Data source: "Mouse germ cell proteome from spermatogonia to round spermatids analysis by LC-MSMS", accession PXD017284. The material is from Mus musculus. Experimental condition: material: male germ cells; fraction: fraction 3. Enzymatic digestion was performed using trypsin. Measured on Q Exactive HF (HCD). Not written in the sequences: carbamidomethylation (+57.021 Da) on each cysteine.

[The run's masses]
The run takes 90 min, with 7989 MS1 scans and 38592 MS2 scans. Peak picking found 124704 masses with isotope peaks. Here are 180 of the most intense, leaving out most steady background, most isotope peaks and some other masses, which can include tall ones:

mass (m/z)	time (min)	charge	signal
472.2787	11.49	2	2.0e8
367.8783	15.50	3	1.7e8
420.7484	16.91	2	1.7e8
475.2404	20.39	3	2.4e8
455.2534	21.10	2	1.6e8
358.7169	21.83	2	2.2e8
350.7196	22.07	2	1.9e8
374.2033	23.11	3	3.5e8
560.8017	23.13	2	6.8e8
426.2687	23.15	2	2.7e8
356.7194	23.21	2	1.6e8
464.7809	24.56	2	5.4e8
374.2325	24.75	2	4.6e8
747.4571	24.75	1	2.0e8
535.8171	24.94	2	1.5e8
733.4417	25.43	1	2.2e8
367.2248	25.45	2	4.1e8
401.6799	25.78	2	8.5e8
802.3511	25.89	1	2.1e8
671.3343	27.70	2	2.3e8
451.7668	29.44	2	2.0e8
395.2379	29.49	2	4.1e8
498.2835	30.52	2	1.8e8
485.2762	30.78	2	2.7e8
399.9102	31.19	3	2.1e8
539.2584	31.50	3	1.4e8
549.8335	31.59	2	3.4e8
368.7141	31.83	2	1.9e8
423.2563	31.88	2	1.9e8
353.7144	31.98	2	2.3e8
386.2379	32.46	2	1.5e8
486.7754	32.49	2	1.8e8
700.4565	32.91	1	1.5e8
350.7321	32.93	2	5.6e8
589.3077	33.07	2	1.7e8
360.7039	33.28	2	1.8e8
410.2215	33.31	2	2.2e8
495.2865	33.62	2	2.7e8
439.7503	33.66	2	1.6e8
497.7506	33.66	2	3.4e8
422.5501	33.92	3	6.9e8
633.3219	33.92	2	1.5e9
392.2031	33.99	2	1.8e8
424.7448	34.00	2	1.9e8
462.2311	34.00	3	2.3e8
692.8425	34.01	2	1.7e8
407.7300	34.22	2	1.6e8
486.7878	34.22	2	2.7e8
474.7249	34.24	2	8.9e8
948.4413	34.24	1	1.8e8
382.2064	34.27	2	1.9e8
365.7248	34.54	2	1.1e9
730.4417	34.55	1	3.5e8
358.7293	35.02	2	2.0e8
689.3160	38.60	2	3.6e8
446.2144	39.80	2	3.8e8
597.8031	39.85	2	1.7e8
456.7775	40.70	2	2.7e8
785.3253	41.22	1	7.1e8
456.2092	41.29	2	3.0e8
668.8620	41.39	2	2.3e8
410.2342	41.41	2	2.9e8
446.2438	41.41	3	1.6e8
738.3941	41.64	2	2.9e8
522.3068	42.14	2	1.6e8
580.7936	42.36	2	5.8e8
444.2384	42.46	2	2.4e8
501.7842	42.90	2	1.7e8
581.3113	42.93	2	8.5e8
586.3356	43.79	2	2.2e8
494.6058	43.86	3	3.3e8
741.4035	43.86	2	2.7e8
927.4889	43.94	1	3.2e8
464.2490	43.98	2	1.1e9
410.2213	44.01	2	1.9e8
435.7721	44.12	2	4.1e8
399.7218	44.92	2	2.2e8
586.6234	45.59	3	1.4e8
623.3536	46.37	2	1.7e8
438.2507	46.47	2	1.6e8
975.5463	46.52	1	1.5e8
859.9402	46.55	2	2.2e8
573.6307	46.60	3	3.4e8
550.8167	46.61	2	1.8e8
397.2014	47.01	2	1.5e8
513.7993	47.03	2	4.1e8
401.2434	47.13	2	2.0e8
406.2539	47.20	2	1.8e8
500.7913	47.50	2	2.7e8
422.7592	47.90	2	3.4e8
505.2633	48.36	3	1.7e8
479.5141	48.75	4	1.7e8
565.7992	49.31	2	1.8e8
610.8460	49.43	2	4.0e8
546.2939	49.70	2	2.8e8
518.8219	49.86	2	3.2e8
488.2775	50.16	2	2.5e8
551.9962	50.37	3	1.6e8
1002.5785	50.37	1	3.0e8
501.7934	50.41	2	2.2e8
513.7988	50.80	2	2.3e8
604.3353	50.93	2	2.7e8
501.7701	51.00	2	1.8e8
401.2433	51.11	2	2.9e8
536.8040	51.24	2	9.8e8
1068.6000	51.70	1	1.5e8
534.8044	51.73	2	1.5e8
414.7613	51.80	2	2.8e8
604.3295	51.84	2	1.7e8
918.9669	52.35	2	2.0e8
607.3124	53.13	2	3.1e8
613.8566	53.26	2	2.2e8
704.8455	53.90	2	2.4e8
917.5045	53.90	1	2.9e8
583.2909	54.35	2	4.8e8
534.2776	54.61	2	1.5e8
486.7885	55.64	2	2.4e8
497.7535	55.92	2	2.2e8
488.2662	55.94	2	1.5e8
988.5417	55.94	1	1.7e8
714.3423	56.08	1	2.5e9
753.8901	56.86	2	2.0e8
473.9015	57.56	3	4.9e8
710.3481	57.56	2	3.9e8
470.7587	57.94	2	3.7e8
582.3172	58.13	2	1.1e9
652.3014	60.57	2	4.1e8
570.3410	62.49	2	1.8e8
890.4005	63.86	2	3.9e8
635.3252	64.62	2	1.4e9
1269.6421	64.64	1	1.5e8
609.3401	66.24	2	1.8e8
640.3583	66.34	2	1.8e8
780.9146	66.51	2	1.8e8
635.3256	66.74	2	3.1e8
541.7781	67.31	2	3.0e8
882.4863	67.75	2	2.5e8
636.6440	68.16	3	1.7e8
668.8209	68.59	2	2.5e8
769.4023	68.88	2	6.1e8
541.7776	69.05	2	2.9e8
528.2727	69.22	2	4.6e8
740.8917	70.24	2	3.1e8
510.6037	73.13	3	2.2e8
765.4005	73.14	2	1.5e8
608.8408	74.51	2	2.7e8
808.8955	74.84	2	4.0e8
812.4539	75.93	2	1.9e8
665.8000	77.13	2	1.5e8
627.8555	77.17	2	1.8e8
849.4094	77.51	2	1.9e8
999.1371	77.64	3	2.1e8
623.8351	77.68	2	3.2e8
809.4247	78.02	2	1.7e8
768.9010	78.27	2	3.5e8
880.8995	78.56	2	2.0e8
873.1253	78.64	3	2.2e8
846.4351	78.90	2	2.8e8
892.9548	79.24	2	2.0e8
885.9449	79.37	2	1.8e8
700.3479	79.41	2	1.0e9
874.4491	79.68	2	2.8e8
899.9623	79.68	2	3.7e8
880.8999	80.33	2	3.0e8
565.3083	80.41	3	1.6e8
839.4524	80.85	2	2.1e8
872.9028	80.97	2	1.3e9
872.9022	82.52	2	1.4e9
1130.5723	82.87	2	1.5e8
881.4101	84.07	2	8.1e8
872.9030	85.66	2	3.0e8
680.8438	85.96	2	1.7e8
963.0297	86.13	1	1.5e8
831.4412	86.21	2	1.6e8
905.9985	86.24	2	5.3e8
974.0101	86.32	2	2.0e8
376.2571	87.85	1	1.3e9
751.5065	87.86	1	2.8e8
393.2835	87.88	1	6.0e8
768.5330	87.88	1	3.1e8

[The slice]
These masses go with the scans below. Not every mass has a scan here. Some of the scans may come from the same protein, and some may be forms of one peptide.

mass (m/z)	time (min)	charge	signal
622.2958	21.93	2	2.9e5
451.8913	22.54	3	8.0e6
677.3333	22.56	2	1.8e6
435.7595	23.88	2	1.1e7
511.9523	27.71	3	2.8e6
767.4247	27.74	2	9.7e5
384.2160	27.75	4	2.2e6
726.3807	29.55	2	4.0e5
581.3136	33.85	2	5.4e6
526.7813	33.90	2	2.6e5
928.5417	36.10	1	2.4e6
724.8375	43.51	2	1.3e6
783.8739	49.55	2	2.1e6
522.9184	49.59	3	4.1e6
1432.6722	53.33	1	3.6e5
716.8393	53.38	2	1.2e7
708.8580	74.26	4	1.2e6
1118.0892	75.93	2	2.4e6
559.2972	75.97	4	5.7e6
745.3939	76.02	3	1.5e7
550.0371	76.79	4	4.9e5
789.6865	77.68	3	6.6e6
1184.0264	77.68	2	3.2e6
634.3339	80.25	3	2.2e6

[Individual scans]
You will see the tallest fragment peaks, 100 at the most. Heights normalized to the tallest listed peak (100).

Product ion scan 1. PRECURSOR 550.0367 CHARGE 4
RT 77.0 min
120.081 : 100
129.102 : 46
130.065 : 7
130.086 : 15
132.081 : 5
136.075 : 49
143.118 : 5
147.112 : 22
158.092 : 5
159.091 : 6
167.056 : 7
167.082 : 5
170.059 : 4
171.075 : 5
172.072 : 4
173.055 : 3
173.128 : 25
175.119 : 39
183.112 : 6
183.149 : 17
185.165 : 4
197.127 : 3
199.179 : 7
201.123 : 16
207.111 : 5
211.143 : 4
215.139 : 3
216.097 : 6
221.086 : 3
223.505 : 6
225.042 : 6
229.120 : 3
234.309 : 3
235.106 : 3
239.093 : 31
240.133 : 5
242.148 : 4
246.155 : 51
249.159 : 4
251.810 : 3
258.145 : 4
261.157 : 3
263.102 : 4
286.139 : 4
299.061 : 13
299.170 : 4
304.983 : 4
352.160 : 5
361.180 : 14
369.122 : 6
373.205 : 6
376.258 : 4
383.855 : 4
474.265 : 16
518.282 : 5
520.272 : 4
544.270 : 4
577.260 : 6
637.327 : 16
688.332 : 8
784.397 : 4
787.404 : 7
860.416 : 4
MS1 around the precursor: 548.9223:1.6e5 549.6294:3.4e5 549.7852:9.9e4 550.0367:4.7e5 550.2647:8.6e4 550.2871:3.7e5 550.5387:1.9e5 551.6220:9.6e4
Proposed peptides:
  KEGFDPSVVKDPLFYLDAR via the M+1 peak - secure
From: Long-chain fatty acid transport protein 4 (Slc27a4, Q91VE0)
Annotation: 175.119: y1 +R, 246.155: y2 +A, 361.180: y3 +D, 474.265: y4 +L, 637.327: y5 +Y, 784.397: y6 +F, 258.145: b2 +KE, 577.260: b5 +GFD, 860.416: b8 +PSV, 158.092: y1-NH3, 229.120: y4-NH3²⁺, 240.133: b2-H2O, 183.149: int(PL-CO), 211.143: int(PL), 235.106: int(FD-CO), 261.157: int(LF), 263.102: int(FD), 120.081: imm F, 136.075: imm Y

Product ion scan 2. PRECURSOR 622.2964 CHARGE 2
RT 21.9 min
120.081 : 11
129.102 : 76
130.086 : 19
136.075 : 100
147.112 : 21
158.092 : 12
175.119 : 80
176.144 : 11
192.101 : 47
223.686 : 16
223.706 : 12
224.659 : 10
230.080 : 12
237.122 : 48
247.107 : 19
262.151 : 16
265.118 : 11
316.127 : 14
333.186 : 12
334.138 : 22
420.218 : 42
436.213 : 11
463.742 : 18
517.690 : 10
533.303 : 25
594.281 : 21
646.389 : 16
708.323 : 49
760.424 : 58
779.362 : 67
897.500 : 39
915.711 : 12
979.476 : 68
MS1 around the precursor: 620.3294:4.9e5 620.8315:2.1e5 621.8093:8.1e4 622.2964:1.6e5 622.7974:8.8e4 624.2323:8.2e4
Proposed peptides:
  YTSLANSASSSR - secure
From: Testis development-related protein (Tdrp, Q8C5P7)
Annotation: 175.119: y1 +R, 262.151: y2 +S, 436.213: y4 +SS, 594.281: y6 +SA, 708.323: y7 +N, 779.362: y8 +A, 979.476: y10 +SL, 265.118: b2 +YT, 158.092: y1-NH3, 247.107: b2-H2O, 334.138: b3-H2O, 237.122: a2, 136.075: imm Y

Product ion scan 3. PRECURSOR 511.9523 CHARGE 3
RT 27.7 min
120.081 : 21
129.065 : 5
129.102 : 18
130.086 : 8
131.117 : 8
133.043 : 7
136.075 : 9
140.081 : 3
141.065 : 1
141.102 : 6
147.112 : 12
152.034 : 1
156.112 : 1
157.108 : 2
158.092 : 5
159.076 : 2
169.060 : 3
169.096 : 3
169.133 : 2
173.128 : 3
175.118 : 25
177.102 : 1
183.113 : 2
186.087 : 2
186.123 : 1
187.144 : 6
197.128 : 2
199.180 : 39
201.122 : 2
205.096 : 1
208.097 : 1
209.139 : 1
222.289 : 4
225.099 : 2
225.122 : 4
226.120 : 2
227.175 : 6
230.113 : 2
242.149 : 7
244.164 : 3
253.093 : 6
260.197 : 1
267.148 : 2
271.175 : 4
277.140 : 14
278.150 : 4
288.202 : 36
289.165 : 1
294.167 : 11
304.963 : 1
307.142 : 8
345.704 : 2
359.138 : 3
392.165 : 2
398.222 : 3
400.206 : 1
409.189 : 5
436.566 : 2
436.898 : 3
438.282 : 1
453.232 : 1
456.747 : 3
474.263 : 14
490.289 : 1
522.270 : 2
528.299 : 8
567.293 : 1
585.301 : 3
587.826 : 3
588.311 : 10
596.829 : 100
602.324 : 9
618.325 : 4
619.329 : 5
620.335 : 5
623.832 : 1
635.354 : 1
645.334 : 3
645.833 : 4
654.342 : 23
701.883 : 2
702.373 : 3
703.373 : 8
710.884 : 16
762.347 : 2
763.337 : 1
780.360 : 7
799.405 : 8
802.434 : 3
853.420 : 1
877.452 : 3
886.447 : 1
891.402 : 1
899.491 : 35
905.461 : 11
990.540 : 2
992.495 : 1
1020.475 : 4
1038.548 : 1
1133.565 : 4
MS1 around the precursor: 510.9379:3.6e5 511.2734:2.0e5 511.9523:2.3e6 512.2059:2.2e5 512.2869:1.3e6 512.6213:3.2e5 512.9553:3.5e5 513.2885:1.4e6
Proposed peptides:
  LLDHRPVTQGEIR - secure
From: Biogenesis of lysosome-related organelles complex 1 subunit 5 (Bloc1s5, Q8R015)
Annotation: 175.118: y1 +R, 288.202: y2 +I, 474.263: y4 +GE, 602.324: y5 +Q, 703.373: y6 +T, 802.434: y7 +V, 899.491: y8 +P, 528.299: y9²⁺ +R, 596.829: y10²⁺ +H, 398.222: y10³⁺, 654.342: y11²⁺ +D, 436.566: y11³⁺, 710.884: y12²⁺ +L, 227.175: b2 +LL, 635.354: b5 +DHR, 623.832: b11²⁺, 157.108: y1-H2O, 158.092: y1-NH3, 271.175: y2-NH3, 585.301: y5-NH3, 587.826: y10-H2O²⁺, 588.311: y10-NH3²⁺, 645.334: y11-H2O²⁺, 645.833: y11-NH3²⁺, 701.883: y12-H2O²⁺, 702.373: y12-NH3²⁺, 199.180: a2, 169.133: int(PV-CO), 173.128: int(VT-CO), 183.113: int(VT-H2O), 186.087: int(QG), 197.128: int(PV), 201.122: int(VT), 225.099: int(DH-CO), 230.113: int(TQ), 253.093: int(DH), 294.167: int(HR), 490.289: int(HRPV)

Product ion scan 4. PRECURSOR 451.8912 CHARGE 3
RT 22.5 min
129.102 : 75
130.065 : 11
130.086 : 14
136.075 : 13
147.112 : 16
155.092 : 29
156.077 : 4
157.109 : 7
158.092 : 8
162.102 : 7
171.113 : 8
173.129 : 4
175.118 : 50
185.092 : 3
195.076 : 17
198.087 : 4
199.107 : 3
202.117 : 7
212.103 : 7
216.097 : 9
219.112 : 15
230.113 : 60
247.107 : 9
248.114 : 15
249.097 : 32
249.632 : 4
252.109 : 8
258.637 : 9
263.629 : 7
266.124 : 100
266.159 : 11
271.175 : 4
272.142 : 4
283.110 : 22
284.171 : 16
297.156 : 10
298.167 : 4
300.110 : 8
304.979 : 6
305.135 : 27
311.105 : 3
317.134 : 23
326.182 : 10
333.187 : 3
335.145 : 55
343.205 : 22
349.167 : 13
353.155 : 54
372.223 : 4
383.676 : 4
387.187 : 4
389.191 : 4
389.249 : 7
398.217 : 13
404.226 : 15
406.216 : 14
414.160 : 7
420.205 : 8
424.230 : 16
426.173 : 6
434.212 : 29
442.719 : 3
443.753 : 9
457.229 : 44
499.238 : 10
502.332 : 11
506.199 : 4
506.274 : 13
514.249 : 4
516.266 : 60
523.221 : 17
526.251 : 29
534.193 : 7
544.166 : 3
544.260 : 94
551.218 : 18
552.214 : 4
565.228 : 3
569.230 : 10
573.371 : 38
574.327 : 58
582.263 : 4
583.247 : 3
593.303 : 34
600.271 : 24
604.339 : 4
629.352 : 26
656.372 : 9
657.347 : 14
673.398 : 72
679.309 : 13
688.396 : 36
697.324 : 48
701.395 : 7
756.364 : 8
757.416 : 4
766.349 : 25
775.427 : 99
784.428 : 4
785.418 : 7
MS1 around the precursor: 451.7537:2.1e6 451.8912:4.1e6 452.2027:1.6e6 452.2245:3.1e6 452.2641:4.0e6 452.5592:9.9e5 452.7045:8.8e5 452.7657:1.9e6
Proposed peptides:
  RWNSLPSDNHK - secure
From: Mitochondrial import receptor subunit TOM34 (Tomm34, Q9CYG7)
Annotation: 147.112: y1 +K, 284.171: y2 +H, 398.217: y3 +N, 600.271: y5 +SD, 697.324: y6 +P, 349.167: y6²⁺, 457.229: b3 +RWN, 544.260: b4 +S, 657.347: b5 +L, 129.102: y1-H2O, 130.086: y1-NH3, 266.159: y2-H2O, 582.263: y5-H2O, 583.247: y5-NH3, 679.309: y6-H2O, 526.251: b4-H2O, 263.629: b4-H2O²⁺, 516.266: a4, 629.352: a5
Probable co-eluting peptide: KSDALTLR/2 at m/z 452.26, with 175.118: y1, 389.249: y3, 502.332: y4, 573.371: y5, 688.396: y6, 775.427: y7

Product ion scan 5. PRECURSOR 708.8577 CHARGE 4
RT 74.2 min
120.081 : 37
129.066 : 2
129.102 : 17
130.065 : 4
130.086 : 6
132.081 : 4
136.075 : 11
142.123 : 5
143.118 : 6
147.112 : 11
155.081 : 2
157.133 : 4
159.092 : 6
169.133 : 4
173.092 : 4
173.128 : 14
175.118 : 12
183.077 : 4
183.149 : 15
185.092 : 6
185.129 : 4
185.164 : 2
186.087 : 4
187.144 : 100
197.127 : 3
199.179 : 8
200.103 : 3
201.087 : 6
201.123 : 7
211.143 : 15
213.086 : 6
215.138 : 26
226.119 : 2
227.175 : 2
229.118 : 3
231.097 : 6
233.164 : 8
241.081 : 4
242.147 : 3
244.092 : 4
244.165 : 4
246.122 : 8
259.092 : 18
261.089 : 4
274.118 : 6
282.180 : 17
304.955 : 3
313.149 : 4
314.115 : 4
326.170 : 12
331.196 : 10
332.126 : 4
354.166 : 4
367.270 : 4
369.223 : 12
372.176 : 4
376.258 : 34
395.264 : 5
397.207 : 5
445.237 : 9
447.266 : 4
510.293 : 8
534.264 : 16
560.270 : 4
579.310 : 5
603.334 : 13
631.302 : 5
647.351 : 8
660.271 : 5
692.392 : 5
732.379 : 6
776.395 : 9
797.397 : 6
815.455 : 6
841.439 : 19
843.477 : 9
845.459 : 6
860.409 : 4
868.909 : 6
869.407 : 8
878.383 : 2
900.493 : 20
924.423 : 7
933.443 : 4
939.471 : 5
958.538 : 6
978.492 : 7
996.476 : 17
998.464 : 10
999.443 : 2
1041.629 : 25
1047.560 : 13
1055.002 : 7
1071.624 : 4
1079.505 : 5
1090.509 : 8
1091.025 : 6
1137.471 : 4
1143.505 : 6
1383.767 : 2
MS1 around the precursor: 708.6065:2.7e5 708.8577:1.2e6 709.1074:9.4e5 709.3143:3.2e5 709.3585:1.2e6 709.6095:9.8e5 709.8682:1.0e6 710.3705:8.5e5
Proposed peptides:
  TILDPLALMQGSQNEDKHPLADNPSK - secure
From: ORC ubiquitin ligase 1 (Obi1, Q8K2Y0)
Annotation: 147.112: y1 +K, 331.196: y3 +PS, 445.237: y4 +N, 560.270: y5 +D, 631.302: y6 +A, 841.439: y8 +PL, 978.492: y9 +H, 868.909: y16²⁺, 998.464: y18²⁺ +MQ, 1055.002: y19²⁺ +L, 1090.509: y20²⁺ +A, 797.397: y22³⁺ +PL, 215.138: b2 +TI, 129.102: y1-H2O, 130.086: y1-NH3, 924.423: y17-NH3²⁺, 197.127: b2-H2O, 187.144: a2, 282.180: int(PLA), 326.170: int(LDP), 395.264: int(PLAL), 397.207: int(DPLA), 869.407: y16²⁺ M+1
Probable co-eluting peptide: SWM(ox)GYELPFDR/2 at m/z 708.81, with 175.118: y1, 274.118: b2, 534.264: y4, 647.351: y5, 776.395: y6, 996.476: y8, 1143.505: y9

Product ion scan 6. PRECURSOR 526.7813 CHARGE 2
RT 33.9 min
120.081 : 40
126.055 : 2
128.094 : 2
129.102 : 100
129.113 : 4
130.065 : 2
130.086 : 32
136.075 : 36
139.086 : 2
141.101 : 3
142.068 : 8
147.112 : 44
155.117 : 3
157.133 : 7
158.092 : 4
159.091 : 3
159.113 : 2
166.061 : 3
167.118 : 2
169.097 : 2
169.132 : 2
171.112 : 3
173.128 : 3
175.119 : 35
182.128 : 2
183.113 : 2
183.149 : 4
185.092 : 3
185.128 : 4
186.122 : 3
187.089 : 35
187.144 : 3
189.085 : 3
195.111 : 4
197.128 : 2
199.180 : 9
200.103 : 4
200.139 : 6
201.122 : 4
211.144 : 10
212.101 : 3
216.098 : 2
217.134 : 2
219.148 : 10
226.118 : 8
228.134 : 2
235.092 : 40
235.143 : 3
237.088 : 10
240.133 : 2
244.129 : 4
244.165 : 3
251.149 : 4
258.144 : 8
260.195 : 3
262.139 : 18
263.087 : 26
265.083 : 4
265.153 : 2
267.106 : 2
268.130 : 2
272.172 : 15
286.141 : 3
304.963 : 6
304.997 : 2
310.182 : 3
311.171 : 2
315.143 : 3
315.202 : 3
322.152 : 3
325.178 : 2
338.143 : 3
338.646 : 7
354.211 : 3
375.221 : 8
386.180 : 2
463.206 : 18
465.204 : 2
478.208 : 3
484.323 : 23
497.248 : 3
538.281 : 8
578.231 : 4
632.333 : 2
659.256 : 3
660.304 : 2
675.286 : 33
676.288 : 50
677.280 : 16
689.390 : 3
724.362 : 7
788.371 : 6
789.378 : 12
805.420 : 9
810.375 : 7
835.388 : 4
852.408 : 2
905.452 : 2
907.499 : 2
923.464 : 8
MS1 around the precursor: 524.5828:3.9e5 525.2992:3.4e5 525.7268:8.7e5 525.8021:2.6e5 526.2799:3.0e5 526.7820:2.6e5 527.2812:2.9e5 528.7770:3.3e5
Proposed peptides:
  KAQWYLDK via the M+1 peak - secure
From: Exonuclease 3'-5' domain-containing protein 2 (Exd2, Q8VEG4)
Annotation: 147.112: y1 +K, 262.139: y2 +D, 375.221: y3 +L, 538.281: y4 +Y, 724.362: y5 +W, 923.464: y7 +AQ, 200.139: b2 +KA, 905.452: b7, 129.102: y1-H2O, 130.086: y1-NH3, 244.129: y2-H2O, 835.388: y6-NH3, 182.128: b2-H2O, 183.113: b2-NH3, 310.182: b3-H2O, 311.171: b3-NH3, 497.248: b4-NH3, 660.304: b5-NH3, 386.180: int(AQW), 478.208: int(QWY), 136.075: imm Y, 159.091: imm W

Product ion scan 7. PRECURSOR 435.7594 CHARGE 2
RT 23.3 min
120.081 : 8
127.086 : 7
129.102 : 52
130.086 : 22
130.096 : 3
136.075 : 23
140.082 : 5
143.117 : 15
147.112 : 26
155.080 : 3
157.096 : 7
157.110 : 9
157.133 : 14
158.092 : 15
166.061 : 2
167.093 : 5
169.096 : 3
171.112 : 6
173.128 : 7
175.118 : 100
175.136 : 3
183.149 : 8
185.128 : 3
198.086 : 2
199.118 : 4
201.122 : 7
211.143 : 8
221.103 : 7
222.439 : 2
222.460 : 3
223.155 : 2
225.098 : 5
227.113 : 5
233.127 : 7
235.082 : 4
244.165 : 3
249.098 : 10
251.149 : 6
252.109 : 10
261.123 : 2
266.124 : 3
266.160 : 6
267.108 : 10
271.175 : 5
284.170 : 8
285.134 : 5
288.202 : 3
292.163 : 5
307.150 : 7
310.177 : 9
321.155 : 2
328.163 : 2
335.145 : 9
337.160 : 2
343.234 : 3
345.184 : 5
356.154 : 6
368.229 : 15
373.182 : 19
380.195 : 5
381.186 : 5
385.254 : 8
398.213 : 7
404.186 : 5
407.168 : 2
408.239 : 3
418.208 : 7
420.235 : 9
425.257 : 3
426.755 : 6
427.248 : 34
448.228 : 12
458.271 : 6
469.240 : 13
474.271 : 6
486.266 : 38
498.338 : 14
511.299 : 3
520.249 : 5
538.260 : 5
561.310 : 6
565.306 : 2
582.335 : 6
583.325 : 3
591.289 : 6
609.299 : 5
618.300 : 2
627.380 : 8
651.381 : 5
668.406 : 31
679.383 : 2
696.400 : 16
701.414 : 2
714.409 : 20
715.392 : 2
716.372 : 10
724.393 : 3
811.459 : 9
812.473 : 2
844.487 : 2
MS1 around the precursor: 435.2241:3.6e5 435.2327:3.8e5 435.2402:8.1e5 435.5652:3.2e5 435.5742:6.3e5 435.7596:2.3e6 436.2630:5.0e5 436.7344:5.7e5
Proposed peptides:
  RSELPLR - secure
From: Exopolyphosphatase PRUNE1 (Prune1, Q8BIW1) (or a close relative)
Annotation: 175.118: y1 +R, 288.202: y2 +L, 385.254: y3 +P, 498.338: y4 +L, 627.380: y5 +E, 714.409: y6 +S, 373.182: b3 +RSE, 486.266: b4 +L, 292.163: b5²⁺ +P, 696.400: b6 +L, 157.110: y1-H2O, 158.092: y1-NH3, 271.175: y2-NH3, 368.229: y3-NH3, 227.113: b2-NH3, 356.154: b3-NH3, 469.240: b4-NH3, 565.306: b5-H2O, 345.184: a3, 458.271: a4, 668.406: a6, 426.755: precursor-H2O²⁺, 427.248: precursor-NH3²⁺
Probable co-eluting peptide: ALEHSALAINHK/3 at m/z 435.24, with 147.112: y1, 185.128: b2, 284.170: y2, 398.213: y3, 511.299: y4, 538.260: b5, 582.335: y5, 609.299: b6

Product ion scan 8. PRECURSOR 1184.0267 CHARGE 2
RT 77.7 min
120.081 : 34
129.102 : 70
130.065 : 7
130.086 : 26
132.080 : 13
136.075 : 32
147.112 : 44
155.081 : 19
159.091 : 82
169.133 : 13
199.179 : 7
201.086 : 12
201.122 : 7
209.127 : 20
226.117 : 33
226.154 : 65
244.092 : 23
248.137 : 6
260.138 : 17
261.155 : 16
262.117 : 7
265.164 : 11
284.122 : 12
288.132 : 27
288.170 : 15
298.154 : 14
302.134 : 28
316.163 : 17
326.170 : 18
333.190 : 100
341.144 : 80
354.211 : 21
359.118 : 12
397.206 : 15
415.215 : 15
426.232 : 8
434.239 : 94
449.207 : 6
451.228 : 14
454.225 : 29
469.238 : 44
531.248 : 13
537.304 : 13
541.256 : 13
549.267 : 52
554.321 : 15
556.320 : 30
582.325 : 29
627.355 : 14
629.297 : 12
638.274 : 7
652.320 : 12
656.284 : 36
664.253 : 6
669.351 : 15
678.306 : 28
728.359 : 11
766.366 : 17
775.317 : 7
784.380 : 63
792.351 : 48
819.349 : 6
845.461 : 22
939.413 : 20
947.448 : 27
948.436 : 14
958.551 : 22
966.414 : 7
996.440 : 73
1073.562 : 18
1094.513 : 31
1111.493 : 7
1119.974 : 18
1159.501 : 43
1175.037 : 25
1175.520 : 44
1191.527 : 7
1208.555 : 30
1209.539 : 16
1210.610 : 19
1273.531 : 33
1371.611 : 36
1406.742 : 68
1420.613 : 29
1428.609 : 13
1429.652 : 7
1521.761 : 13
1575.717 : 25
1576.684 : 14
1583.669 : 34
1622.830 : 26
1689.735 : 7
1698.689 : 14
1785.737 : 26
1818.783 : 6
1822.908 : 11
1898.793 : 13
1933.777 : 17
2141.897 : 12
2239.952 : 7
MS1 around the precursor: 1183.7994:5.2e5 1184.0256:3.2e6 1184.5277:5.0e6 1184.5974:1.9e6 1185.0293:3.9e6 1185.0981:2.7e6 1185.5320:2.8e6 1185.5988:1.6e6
Proposed peptides:
  KPGADLSDYFNYGFNEDTWK - secure
From: Pre-mRNA 3'-end-processing factor FIP1 (Fip1l1, Q9D824)
Annotation: 147.112: y1 +K, 333.190: y2 +W, 434.239: y3 +T, 549.267: y4 +D, 678.306: y5 +E, 792.351: y6 +N, 939.413: y7 +F, 996.440: y8 +G, 1159.501: y9 +Y, 1273.531: y10 +N, 1420.613: y11 +F, 1583.669: y12 +Y, 1698.689: y13 +D, 1785.737: y14 +S, 1898.793: y15 +L, 2141.897: y18 +GAD, 1119.974: y19²⁺ +P, 226.154: b2 +KP, 354.211: b4 +GA, 469.238: b5 +D, 582.325: b6 +L, 669.351: b7 +S, 784.380: b8 +D, 947.448: b9 +Y, 1094.513: b10 +F, 1208.555: b11 +N, 1371.611: b12 +Y, 1575.717: b14 +GF, 1689.735: b15 +N, 1818.783: b16 +E, 129.102: y1-H2O, 130.086: y1-NH3, 316.163: y2-NH3, 531.248: y4-H2O, 775.317: y6-NH3, 209.127: b2-NH3, 265.164: b3-H2O, 451.228: b5-H2O, 652.320: b7-NH3, 766.366: b8-H2O, 1191.527: b11-NH3, 1175.037: precursor-H2O²⁺, 1175.520: precursor-NH3²⁺, 155.081: int(PG), 201.122: int(LS), 226.117: int(PGA), 244.092: int(NE), 260.138: int(TW-CO), 262.117: int(FN), 288.132: int(TW), 341.144: int(PGAD), 359.118: int(NED), 454.225: int(PGADL), 541.256: int(PGADLS), 120.081: imm F, 136.075: imm Y, 159.091: imm W

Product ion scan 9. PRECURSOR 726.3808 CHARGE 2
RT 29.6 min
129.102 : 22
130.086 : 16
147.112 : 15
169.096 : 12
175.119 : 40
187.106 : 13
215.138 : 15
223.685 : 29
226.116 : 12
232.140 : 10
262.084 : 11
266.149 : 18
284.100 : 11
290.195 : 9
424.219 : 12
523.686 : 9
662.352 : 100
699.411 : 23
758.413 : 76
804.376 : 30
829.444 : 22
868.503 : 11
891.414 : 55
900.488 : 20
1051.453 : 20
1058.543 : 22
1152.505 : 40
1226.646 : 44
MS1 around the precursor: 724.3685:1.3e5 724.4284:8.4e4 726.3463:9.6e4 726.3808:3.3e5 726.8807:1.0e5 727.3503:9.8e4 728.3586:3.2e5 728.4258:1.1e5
Proposed peptides:
  GAPPASAAAPASGASLR - probable
From: Testis development-related protein (Tdrp, Q8C5P7)
Annotation: 175.119: y1 +R, 758.413: y8, 829.444: y9 +A, 900.488: y10 +A, 1058.543: y12 +SA, 1226.646: y14 +PA, 662.352: y15²⁺ +P, 226.116: b3 +GAP, 169.096: int(AP), 266.149: int(APP), 424.219: int(PPASA)

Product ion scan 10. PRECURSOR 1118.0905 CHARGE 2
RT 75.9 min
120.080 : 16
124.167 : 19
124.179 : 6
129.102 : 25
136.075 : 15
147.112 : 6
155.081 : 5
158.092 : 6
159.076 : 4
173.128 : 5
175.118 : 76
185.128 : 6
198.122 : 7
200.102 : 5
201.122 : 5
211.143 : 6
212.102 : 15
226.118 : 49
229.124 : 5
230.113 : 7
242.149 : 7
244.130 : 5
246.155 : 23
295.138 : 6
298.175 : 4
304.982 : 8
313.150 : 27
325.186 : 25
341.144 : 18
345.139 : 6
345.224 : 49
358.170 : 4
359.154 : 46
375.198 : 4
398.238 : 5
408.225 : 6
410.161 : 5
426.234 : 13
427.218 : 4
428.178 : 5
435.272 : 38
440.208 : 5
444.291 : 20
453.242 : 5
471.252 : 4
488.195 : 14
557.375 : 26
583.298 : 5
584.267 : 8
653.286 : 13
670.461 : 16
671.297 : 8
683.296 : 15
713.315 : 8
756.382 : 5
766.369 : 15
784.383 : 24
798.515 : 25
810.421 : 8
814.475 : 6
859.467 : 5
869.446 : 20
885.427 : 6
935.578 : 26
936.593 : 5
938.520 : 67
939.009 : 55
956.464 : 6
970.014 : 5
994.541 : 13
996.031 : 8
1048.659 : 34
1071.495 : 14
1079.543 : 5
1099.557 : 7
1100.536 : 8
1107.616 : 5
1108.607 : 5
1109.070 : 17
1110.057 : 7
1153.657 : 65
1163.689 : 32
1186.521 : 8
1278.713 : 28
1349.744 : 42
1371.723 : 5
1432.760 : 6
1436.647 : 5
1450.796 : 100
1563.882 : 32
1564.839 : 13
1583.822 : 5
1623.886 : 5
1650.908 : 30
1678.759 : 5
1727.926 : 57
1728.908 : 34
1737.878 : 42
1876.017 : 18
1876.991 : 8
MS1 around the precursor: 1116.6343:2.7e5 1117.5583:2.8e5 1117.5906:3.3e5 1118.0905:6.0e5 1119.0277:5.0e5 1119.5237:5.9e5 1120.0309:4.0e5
Proposed peptides:
  KDDPQSITADDLHQLLVVAR via the M+1 peak - secure
From: Mini-chromosome maintenance complex-binding protein (Mcmbp, Q8R3C0)
Annotation: 175.118: y1 +R, 246.155: y2 +A, 345.224: y3 +V, 444.291: y4 +V, 557.375: y5 +L, 670.461: y6 +L, 798.515: y7 +Q, 935.578: y8 +H, 1048.659: y9 +L, 1163.689: y10 +D, 1278.713: y11 +D, 1349.744: y12 +A, 1450.796: y13 +T, 1563.882: y14 +I, 1650.908: y15 +S, 1876.017: y17 +PQ, 938.520: y17²⁺, 996.031: y18²⁺ +D, 244.130: b2 +KD, 359.154: b3 +D, 584.267: b5 +PQ, 671.297: b6 +S, 784.383: b7 +I, 885.427: b8 +T, 956.464: b9 +A, 1071.495: b10 +D, 1186.521: b11 +D, 1436.647: b13 +LH, 158.092: y1-NH3, 226.118: b2-H2O, 341.144: b3-H2O, 653.286: b6-H2O, 766.369: b7-H2O, 756.382: a7, 1109.070: precursor-NH3²⁺, 173.128: int(SI-CO), 201.122: int(SI), 242.149: int(QL), 295.138: int(PQS-H2O), 313.150: int(PQS), 426.234: int(PQSI), 428.178: int(DPQS)

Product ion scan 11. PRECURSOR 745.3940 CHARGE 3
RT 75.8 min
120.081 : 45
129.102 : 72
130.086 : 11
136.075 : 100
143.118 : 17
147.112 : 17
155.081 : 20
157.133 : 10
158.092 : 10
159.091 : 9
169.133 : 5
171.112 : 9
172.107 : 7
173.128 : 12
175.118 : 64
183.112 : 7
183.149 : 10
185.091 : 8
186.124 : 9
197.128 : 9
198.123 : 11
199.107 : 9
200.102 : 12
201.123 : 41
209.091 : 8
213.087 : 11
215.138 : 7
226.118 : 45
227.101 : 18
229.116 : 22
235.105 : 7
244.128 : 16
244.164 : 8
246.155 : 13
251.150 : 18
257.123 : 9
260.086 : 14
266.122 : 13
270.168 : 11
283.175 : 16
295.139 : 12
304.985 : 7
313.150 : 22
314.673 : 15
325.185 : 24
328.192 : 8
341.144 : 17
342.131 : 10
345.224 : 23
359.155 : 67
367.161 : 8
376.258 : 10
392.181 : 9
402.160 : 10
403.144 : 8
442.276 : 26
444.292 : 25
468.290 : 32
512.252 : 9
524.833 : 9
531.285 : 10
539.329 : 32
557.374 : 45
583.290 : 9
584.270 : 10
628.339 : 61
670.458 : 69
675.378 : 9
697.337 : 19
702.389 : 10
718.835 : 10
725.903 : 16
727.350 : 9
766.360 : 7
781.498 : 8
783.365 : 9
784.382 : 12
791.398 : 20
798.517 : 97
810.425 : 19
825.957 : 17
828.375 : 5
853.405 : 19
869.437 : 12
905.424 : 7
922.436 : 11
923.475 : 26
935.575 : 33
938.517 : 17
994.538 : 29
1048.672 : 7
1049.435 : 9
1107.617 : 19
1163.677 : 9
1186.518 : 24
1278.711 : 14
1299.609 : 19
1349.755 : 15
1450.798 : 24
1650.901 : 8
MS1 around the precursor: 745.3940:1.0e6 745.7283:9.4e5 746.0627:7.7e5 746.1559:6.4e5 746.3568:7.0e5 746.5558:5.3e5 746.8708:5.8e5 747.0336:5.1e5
Proposed peptides:
  KDDPQSITADDLHQLLVVAR - secure
From: Mini-chromosome maintenance complex-binding protein (Mcmbp, Q8R3C0)
Annotation: 175.118: y1 +R, 246.155: y2 +A, 345.224: y3 +V, 444.292: y4 +V, 557.374: y5 +L, 670.458: y6 +L, 798.517: y7 +Q, 935.575: y8 +H, 468.290: y8²⁺, 524.833: y9²⁺ +L, 1163.677: y10 +D, 1278.711: y11 +D, 1349.755: y12 +A, 675.378: y12²⁺, 1450.798: y13 +T, 725.903: y13²⁺, 1650.901: y15 +SI, 825.957: y15²⁺, 938.517: y17²⁺ +PQ, 244.128: b2 +KD, 359.155: b3 +D, 584.270: b5 +PQ, 784.382: b7 +SI, 1186.518: b11, 1299.609: b12 +L, 718.835: b13²⁺ +H, 158.092: y1-NH3, 781.498: y7-NH3, 226.118: b2-H2O, 227.101: b2-NH3, 341.144: b3-H2O, 342.131: b3-NH3, 143.118: int(VA-CO), 171.112: int(VA), 173.128: int(SI-CO), 183.112: int(SI-H2O), 185.091: int(DP-CO), 197.128: int(IT-H2O), 201.123: int(SI), 213.087: int(DP), 215.138: int(IT), 229.116: int(DL), 251.150: int(LH), 266.122: int(HQ), 295.139: int(PQS-H2O), 313.150: int(PQS), 403.144: int(TADD)

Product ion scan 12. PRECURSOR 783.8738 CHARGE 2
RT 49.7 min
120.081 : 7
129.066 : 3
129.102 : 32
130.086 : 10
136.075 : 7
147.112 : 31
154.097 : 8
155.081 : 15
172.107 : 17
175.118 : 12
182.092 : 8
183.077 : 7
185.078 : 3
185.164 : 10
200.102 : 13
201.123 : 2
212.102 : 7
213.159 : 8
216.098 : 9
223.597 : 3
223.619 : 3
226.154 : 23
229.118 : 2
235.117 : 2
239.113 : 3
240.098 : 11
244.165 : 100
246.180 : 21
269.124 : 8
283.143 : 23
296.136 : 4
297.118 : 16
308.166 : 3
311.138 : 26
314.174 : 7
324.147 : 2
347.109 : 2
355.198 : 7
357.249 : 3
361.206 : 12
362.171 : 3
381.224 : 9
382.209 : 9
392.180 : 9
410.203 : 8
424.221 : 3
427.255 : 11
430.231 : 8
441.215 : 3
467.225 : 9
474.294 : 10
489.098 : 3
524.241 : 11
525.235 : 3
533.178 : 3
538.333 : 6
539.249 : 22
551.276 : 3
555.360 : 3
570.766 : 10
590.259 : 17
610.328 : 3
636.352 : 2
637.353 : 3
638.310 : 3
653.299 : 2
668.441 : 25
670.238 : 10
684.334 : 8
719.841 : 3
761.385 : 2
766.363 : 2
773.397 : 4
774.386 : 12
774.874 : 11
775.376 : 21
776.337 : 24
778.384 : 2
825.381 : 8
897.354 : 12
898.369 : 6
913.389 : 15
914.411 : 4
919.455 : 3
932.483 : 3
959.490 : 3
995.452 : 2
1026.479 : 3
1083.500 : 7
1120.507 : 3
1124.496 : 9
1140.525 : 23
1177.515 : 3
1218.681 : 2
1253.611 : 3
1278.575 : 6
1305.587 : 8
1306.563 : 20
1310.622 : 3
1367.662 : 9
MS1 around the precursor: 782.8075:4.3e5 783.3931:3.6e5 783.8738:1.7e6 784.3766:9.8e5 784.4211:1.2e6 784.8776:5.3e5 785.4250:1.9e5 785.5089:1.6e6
Proposed peptides:
  QAGGLGGLHWCGEPK - secure
From: Mini-chromosome maintenance complex-binding protein (Mcmbp, Q8R3C0)
Annotation: 147.112: y1 +K, 244.165: y2 +P, 430.231: y4 +GE, 590.259: y5 +C, 776.337: y6 +W, 913.389: y7 +H, 1026.479: y8 +L, 1083.500: y9 +G, 1140.525: y10 +G, 570.766: y10²⁺, 1253.611: y11 +L, 1310.622: y12 +G, 1367.662: y13 +G, 684.334: y13²⁺, 719.841: y14²⁺ +A, 200.102: b2 +QA, 129.102: y1-H2O, 130.086: y1-NH3, 226.154: y2-H2O, 355.198: y3-H2O, 182.092: b2-H2O, 183.077: b2-NH3, 239.113: b3-H2O, 240.098: b3-NH3, 296.136: b4-H2O, 297.118: b4-NH3, 410.203: b5-NH3, 467.225: b6-NH3, 524.241: b7-NH3, 636.352: b8-H2O, 773.397: b9-H2O, 774.386: b9-NH3, 959.490: b10-H2O, 1120.507: b11-NH3, 1177.515: b12-NH3, 1305.587: b13-H2O, 1306.563: b13-NH3, 653.299: b13-H2O²⁺, 172.107: a2, 774.874: precursor-H2O²⁺, 775.376: precursor-NH3²⁺, 129.066: int(AG), 324.147: int(HW), 533.178: int(WCGE)

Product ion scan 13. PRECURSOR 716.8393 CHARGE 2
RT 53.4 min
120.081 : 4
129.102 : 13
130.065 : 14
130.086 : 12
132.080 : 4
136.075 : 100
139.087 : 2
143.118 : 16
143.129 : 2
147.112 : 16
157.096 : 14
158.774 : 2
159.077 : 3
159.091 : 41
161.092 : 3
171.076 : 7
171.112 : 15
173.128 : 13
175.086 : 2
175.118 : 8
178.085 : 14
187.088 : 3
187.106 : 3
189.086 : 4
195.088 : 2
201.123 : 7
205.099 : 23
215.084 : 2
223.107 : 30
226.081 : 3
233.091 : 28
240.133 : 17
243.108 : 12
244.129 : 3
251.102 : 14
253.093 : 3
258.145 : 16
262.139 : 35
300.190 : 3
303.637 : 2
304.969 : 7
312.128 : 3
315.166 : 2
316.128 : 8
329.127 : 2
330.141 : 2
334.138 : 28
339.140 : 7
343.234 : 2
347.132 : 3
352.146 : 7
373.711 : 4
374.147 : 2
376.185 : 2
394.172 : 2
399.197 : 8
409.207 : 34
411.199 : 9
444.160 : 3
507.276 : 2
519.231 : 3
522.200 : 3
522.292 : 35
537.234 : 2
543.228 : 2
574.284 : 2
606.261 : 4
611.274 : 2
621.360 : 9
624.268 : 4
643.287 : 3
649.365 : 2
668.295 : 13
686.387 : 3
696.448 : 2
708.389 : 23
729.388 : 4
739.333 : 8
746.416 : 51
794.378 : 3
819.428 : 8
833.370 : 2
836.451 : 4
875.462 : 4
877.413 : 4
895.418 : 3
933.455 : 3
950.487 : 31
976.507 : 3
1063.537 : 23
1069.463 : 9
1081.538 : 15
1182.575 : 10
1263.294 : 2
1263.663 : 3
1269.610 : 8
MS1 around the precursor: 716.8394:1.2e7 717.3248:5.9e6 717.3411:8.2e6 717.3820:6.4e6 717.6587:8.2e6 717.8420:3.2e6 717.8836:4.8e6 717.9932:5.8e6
Proposed peptides:
  YSTMNQSVLFDK - secure
From: ATPase family AAA domain-containing protein 2 (Atad2, G3X963)
Annotation: 147.112: y1 +K, 262.139: y2 +D, 409.207: y3 +F, 522.292: y4 +L, 621.360: y5 +V, 708.389: y6 +S, 836.451: y7 +Q, 950.487: y8 +N, 1081.538: y9 +M, 1182.575: y10 +T, 1269.610: y11 +S, 251.102: b2 +YS, 352.146: b3 +T, 129.102: y1-H2O, 130.086: y1-NH3, 244.129: y2-H2O, 819.428: y7-NH3, 933.455: y8-NH3, 233.091: b2-H2O, 334.138: b3-H2O, 223.107: a2, 161.092: int(ST-CO), 171.076: int(ST-H2O), 187.106: int(SV), 189.086: int(ST), 243.108: int(NQ), 300.190: int(SVL), 312.128: int(NQS-H2O), 315.166: int(QSV), 330.141: int(NQS), 374.147: int(MNQ), 376.185: int(LFD), 120.081: imm F, 136.075: imm Y

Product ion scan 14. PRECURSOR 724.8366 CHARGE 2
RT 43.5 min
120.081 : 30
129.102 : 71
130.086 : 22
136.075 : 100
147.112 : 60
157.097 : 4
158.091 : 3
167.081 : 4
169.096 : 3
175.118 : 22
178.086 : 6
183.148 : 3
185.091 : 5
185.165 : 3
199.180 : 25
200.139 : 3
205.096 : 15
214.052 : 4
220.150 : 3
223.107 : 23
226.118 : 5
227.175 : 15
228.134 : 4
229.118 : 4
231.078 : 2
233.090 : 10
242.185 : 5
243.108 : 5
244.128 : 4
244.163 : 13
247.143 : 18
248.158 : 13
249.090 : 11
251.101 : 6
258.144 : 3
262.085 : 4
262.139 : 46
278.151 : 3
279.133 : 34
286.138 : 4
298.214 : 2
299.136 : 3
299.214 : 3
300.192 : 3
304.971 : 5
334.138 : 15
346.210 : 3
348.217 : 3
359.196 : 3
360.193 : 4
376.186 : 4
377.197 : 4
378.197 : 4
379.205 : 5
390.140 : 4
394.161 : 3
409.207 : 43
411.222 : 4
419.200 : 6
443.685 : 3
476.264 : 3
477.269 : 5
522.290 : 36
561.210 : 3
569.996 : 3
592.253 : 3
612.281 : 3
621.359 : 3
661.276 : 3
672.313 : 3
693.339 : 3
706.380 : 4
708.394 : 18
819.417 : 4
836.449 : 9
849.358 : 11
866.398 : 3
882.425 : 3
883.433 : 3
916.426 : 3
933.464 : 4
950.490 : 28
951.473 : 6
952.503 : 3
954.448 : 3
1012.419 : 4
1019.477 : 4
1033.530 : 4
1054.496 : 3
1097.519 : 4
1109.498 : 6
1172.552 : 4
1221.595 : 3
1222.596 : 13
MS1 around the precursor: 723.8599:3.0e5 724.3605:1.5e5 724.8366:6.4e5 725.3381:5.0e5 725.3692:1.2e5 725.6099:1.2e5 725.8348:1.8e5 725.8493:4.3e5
Compared with scan 13, the neutral mass is about 15.99 Da heavier. Recurring here: that scan's y1, y2, y3, y4, y5, y6, y7 and y8. Shifted by that mass: that scan's y9 to 1097.519.
Proposed peptides:
  YSTM(ox)NQSVLFDK - secure
From: ATPase family AAA domain-containing protein 2 (Atad2, G3X963)
Annotation: 147.112: y1 +K, 262.139: y2 +D, 409.207: y3 +F, 522.290: y4 +L, 621.359: y5 +V, 708.394: y6 +S, 836.449: y7 +Q, 950.490: y8 +N, 1097.519: y9 +M(ox), 251.101: b2 +YS, 129.102: y1-H2O, 130.086: y1-NH3, 244.128: y2-H2O, 819.417: y7-NH3, 933.464: y8-NH3, 1033.530: y9-CH4SO, 233.090: b2-H2O, 334.138: b3-H2O, 223.107: a2, 231.078: int(TM(ox)-H2O), 243.108: int(NQ), 249.090: int(TM(ox)), 262.085: int(M(ox)N), 300.192: int(SVL), 376.186: int(LFD), 390.140: int(M(ox)NQ), 120.081: imm F, 136.075: imm Y

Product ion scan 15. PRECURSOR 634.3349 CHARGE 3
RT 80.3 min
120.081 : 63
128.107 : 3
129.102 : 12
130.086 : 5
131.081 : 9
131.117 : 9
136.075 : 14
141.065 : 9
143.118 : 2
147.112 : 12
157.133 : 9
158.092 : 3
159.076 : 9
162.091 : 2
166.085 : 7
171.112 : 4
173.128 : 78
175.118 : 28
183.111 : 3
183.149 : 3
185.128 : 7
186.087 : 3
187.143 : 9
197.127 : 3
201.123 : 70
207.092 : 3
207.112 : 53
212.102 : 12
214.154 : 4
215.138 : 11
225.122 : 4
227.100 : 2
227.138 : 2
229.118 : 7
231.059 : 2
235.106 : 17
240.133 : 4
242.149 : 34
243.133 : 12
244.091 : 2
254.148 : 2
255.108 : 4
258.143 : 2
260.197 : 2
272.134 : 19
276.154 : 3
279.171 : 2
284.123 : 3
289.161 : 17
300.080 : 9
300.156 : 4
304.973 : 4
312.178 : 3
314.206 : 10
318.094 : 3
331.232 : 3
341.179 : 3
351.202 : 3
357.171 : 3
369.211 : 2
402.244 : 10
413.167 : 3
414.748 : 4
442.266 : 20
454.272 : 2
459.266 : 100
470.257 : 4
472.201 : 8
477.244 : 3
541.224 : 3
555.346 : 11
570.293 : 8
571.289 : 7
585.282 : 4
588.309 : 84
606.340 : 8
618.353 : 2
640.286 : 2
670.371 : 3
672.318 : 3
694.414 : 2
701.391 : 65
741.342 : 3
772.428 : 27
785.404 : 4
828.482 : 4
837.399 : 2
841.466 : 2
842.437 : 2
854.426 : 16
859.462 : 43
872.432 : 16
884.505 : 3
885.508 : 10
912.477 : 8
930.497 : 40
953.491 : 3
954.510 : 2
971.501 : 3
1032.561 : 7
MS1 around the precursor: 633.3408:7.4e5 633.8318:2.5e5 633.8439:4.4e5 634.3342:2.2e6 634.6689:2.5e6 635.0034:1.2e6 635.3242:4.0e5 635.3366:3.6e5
Proposed peptides:
  TVLQIDN(deam)SVASALEGINR - secure
From: Mitochondrial import receptor subunit TOM34 (Tomm34, Q9CYG7)
Annotation: 175.118: y1 +R, 289.161: y2 +N, 402.244: y3 +I, 459.266: y4 +G, 588.309: y5 +E, 701.391: y6 +L, 351.202: y6²⁺, 772.428: y7 +A, 859.462: y8 +S, 930.497: y9 +A, 201.123: b2 +TV, 314.206: b3 +L, 442.266: b4 +Q, 555.346: b5 +I, 670.371: b6 +D, 785.404: b7 +N(deam), 872.432: b8 +S, 971.501: b9 +V, 158.092: y1-NH3, 272.134: y2-NH3, 570.293: y5-H2O, 842.437: y8-NH3, 183.111: b2-H2O, 854.426: b8-H2O, 953.491: b9-H2O, 173.128: a2, 131.081: int(AS-CO), 141.065: int(AS-H2O), 143.118: int(VA-CO), 157.133: int(AL-CO), 159.076: int(AS), 171.112: int(VA), 185.128: int(AL), 214.154: int(LQ-CO), 215.138: int(LE-CO), 225.122: int(LE-H2O), 229.118: int(ID), 231.059: int(DN(deam)), 240.133: int(SVA-H2O), 242.149: int(LQ), 243.133: int(LE), 258.143: int(SVA), 300.080: int(DN(deam)S-H2O), 300.156: int(LEG), 318.094: int(DN(deam)S), 470.257: int(LQID), 472.201: int(QIDN(deam))

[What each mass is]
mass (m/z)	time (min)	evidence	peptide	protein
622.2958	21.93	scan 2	YTSLANSASSSR	Tdrp
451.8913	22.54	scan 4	RWNSLPSDNHK	Tomm34
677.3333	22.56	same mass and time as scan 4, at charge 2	RWNSLPSDNHK	Tomm34
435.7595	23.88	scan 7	RSELPLR	Prune1 (or a close relative)
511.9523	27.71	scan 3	LLDHRPVTQGEIR	Bloc1s5
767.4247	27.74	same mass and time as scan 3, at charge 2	LLDHRPVTQGEIR	Bloc1s5
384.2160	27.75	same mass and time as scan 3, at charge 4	LLDHRPVTQGEIR	Bloc1s5
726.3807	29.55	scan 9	GAPPASAAAPASGASLR	Tdrp
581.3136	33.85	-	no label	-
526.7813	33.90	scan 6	KAQWYLDK via the M+1 peak	Exd2
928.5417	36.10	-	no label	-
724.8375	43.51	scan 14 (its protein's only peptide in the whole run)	YSTM(ox)NQSVLFDK	Atad2 (rests on one peptide)
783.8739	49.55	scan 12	QAGGLGGLHWCGEPK	Mcmbp
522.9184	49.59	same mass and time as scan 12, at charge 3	QAGGLGGLHWCGEPK	Mcmbp
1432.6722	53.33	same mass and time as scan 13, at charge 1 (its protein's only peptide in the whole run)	YSTMNQSVLFDK	Atad2 (rests on one peptide)
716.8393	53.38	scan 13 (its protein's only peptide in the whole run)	YSTMNQSVLFDK	Atad2 (rests on one peptide)
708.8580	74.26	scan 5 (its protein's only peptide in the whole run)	TILDPLALMQGSQNEDKHPLADNPSK	Obi1 (rests on one peptide)
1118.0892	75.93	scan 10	KDDPQSITADDLHQLLVVAR via the M+1 peak	Mcmbp
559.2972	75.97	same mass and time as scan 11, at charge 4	KDDPQSITADDLHQLLVVAR	Mcmbp
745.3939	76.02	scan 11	KDDPQSITADDLHQLLVVAR	Mcmbp
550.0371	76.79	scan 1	KEGFDPSVVKDPLFYLDAR via the M+1 peak	Slc27a4
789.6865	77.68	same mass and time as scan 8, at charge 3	KPGADLSDYFNYGFNEDTWK	Fip1l1
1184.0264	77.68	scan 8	KPGADLSDYFNYGFNEDTWK	Fip1l1
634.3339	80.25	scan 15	TVLQIDN(deam)SVASALEGINR	Tomm34

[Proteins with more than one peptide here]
- Scans 2 and 9: 2 peptides of Testis development-related protein (Tdrp, Q8C5P7). These scans cover residues 23-39 and 143-154 of its 182 residues.
- Scans 4 and 15: 2 peptides of Mitochondrial import receptor subunit TOM34 (Tomm34, Q9CYG7). These scans cover residues 110-127 and 157-167 of its 309 residues.
- Scans 10, 11 and 12: 2 peptides of Mini-chromosome maintenance complex-binding protein (Mcmbp, Q8R3C0). These scans cover residues 190-204 and 582-601 of its 642 residues.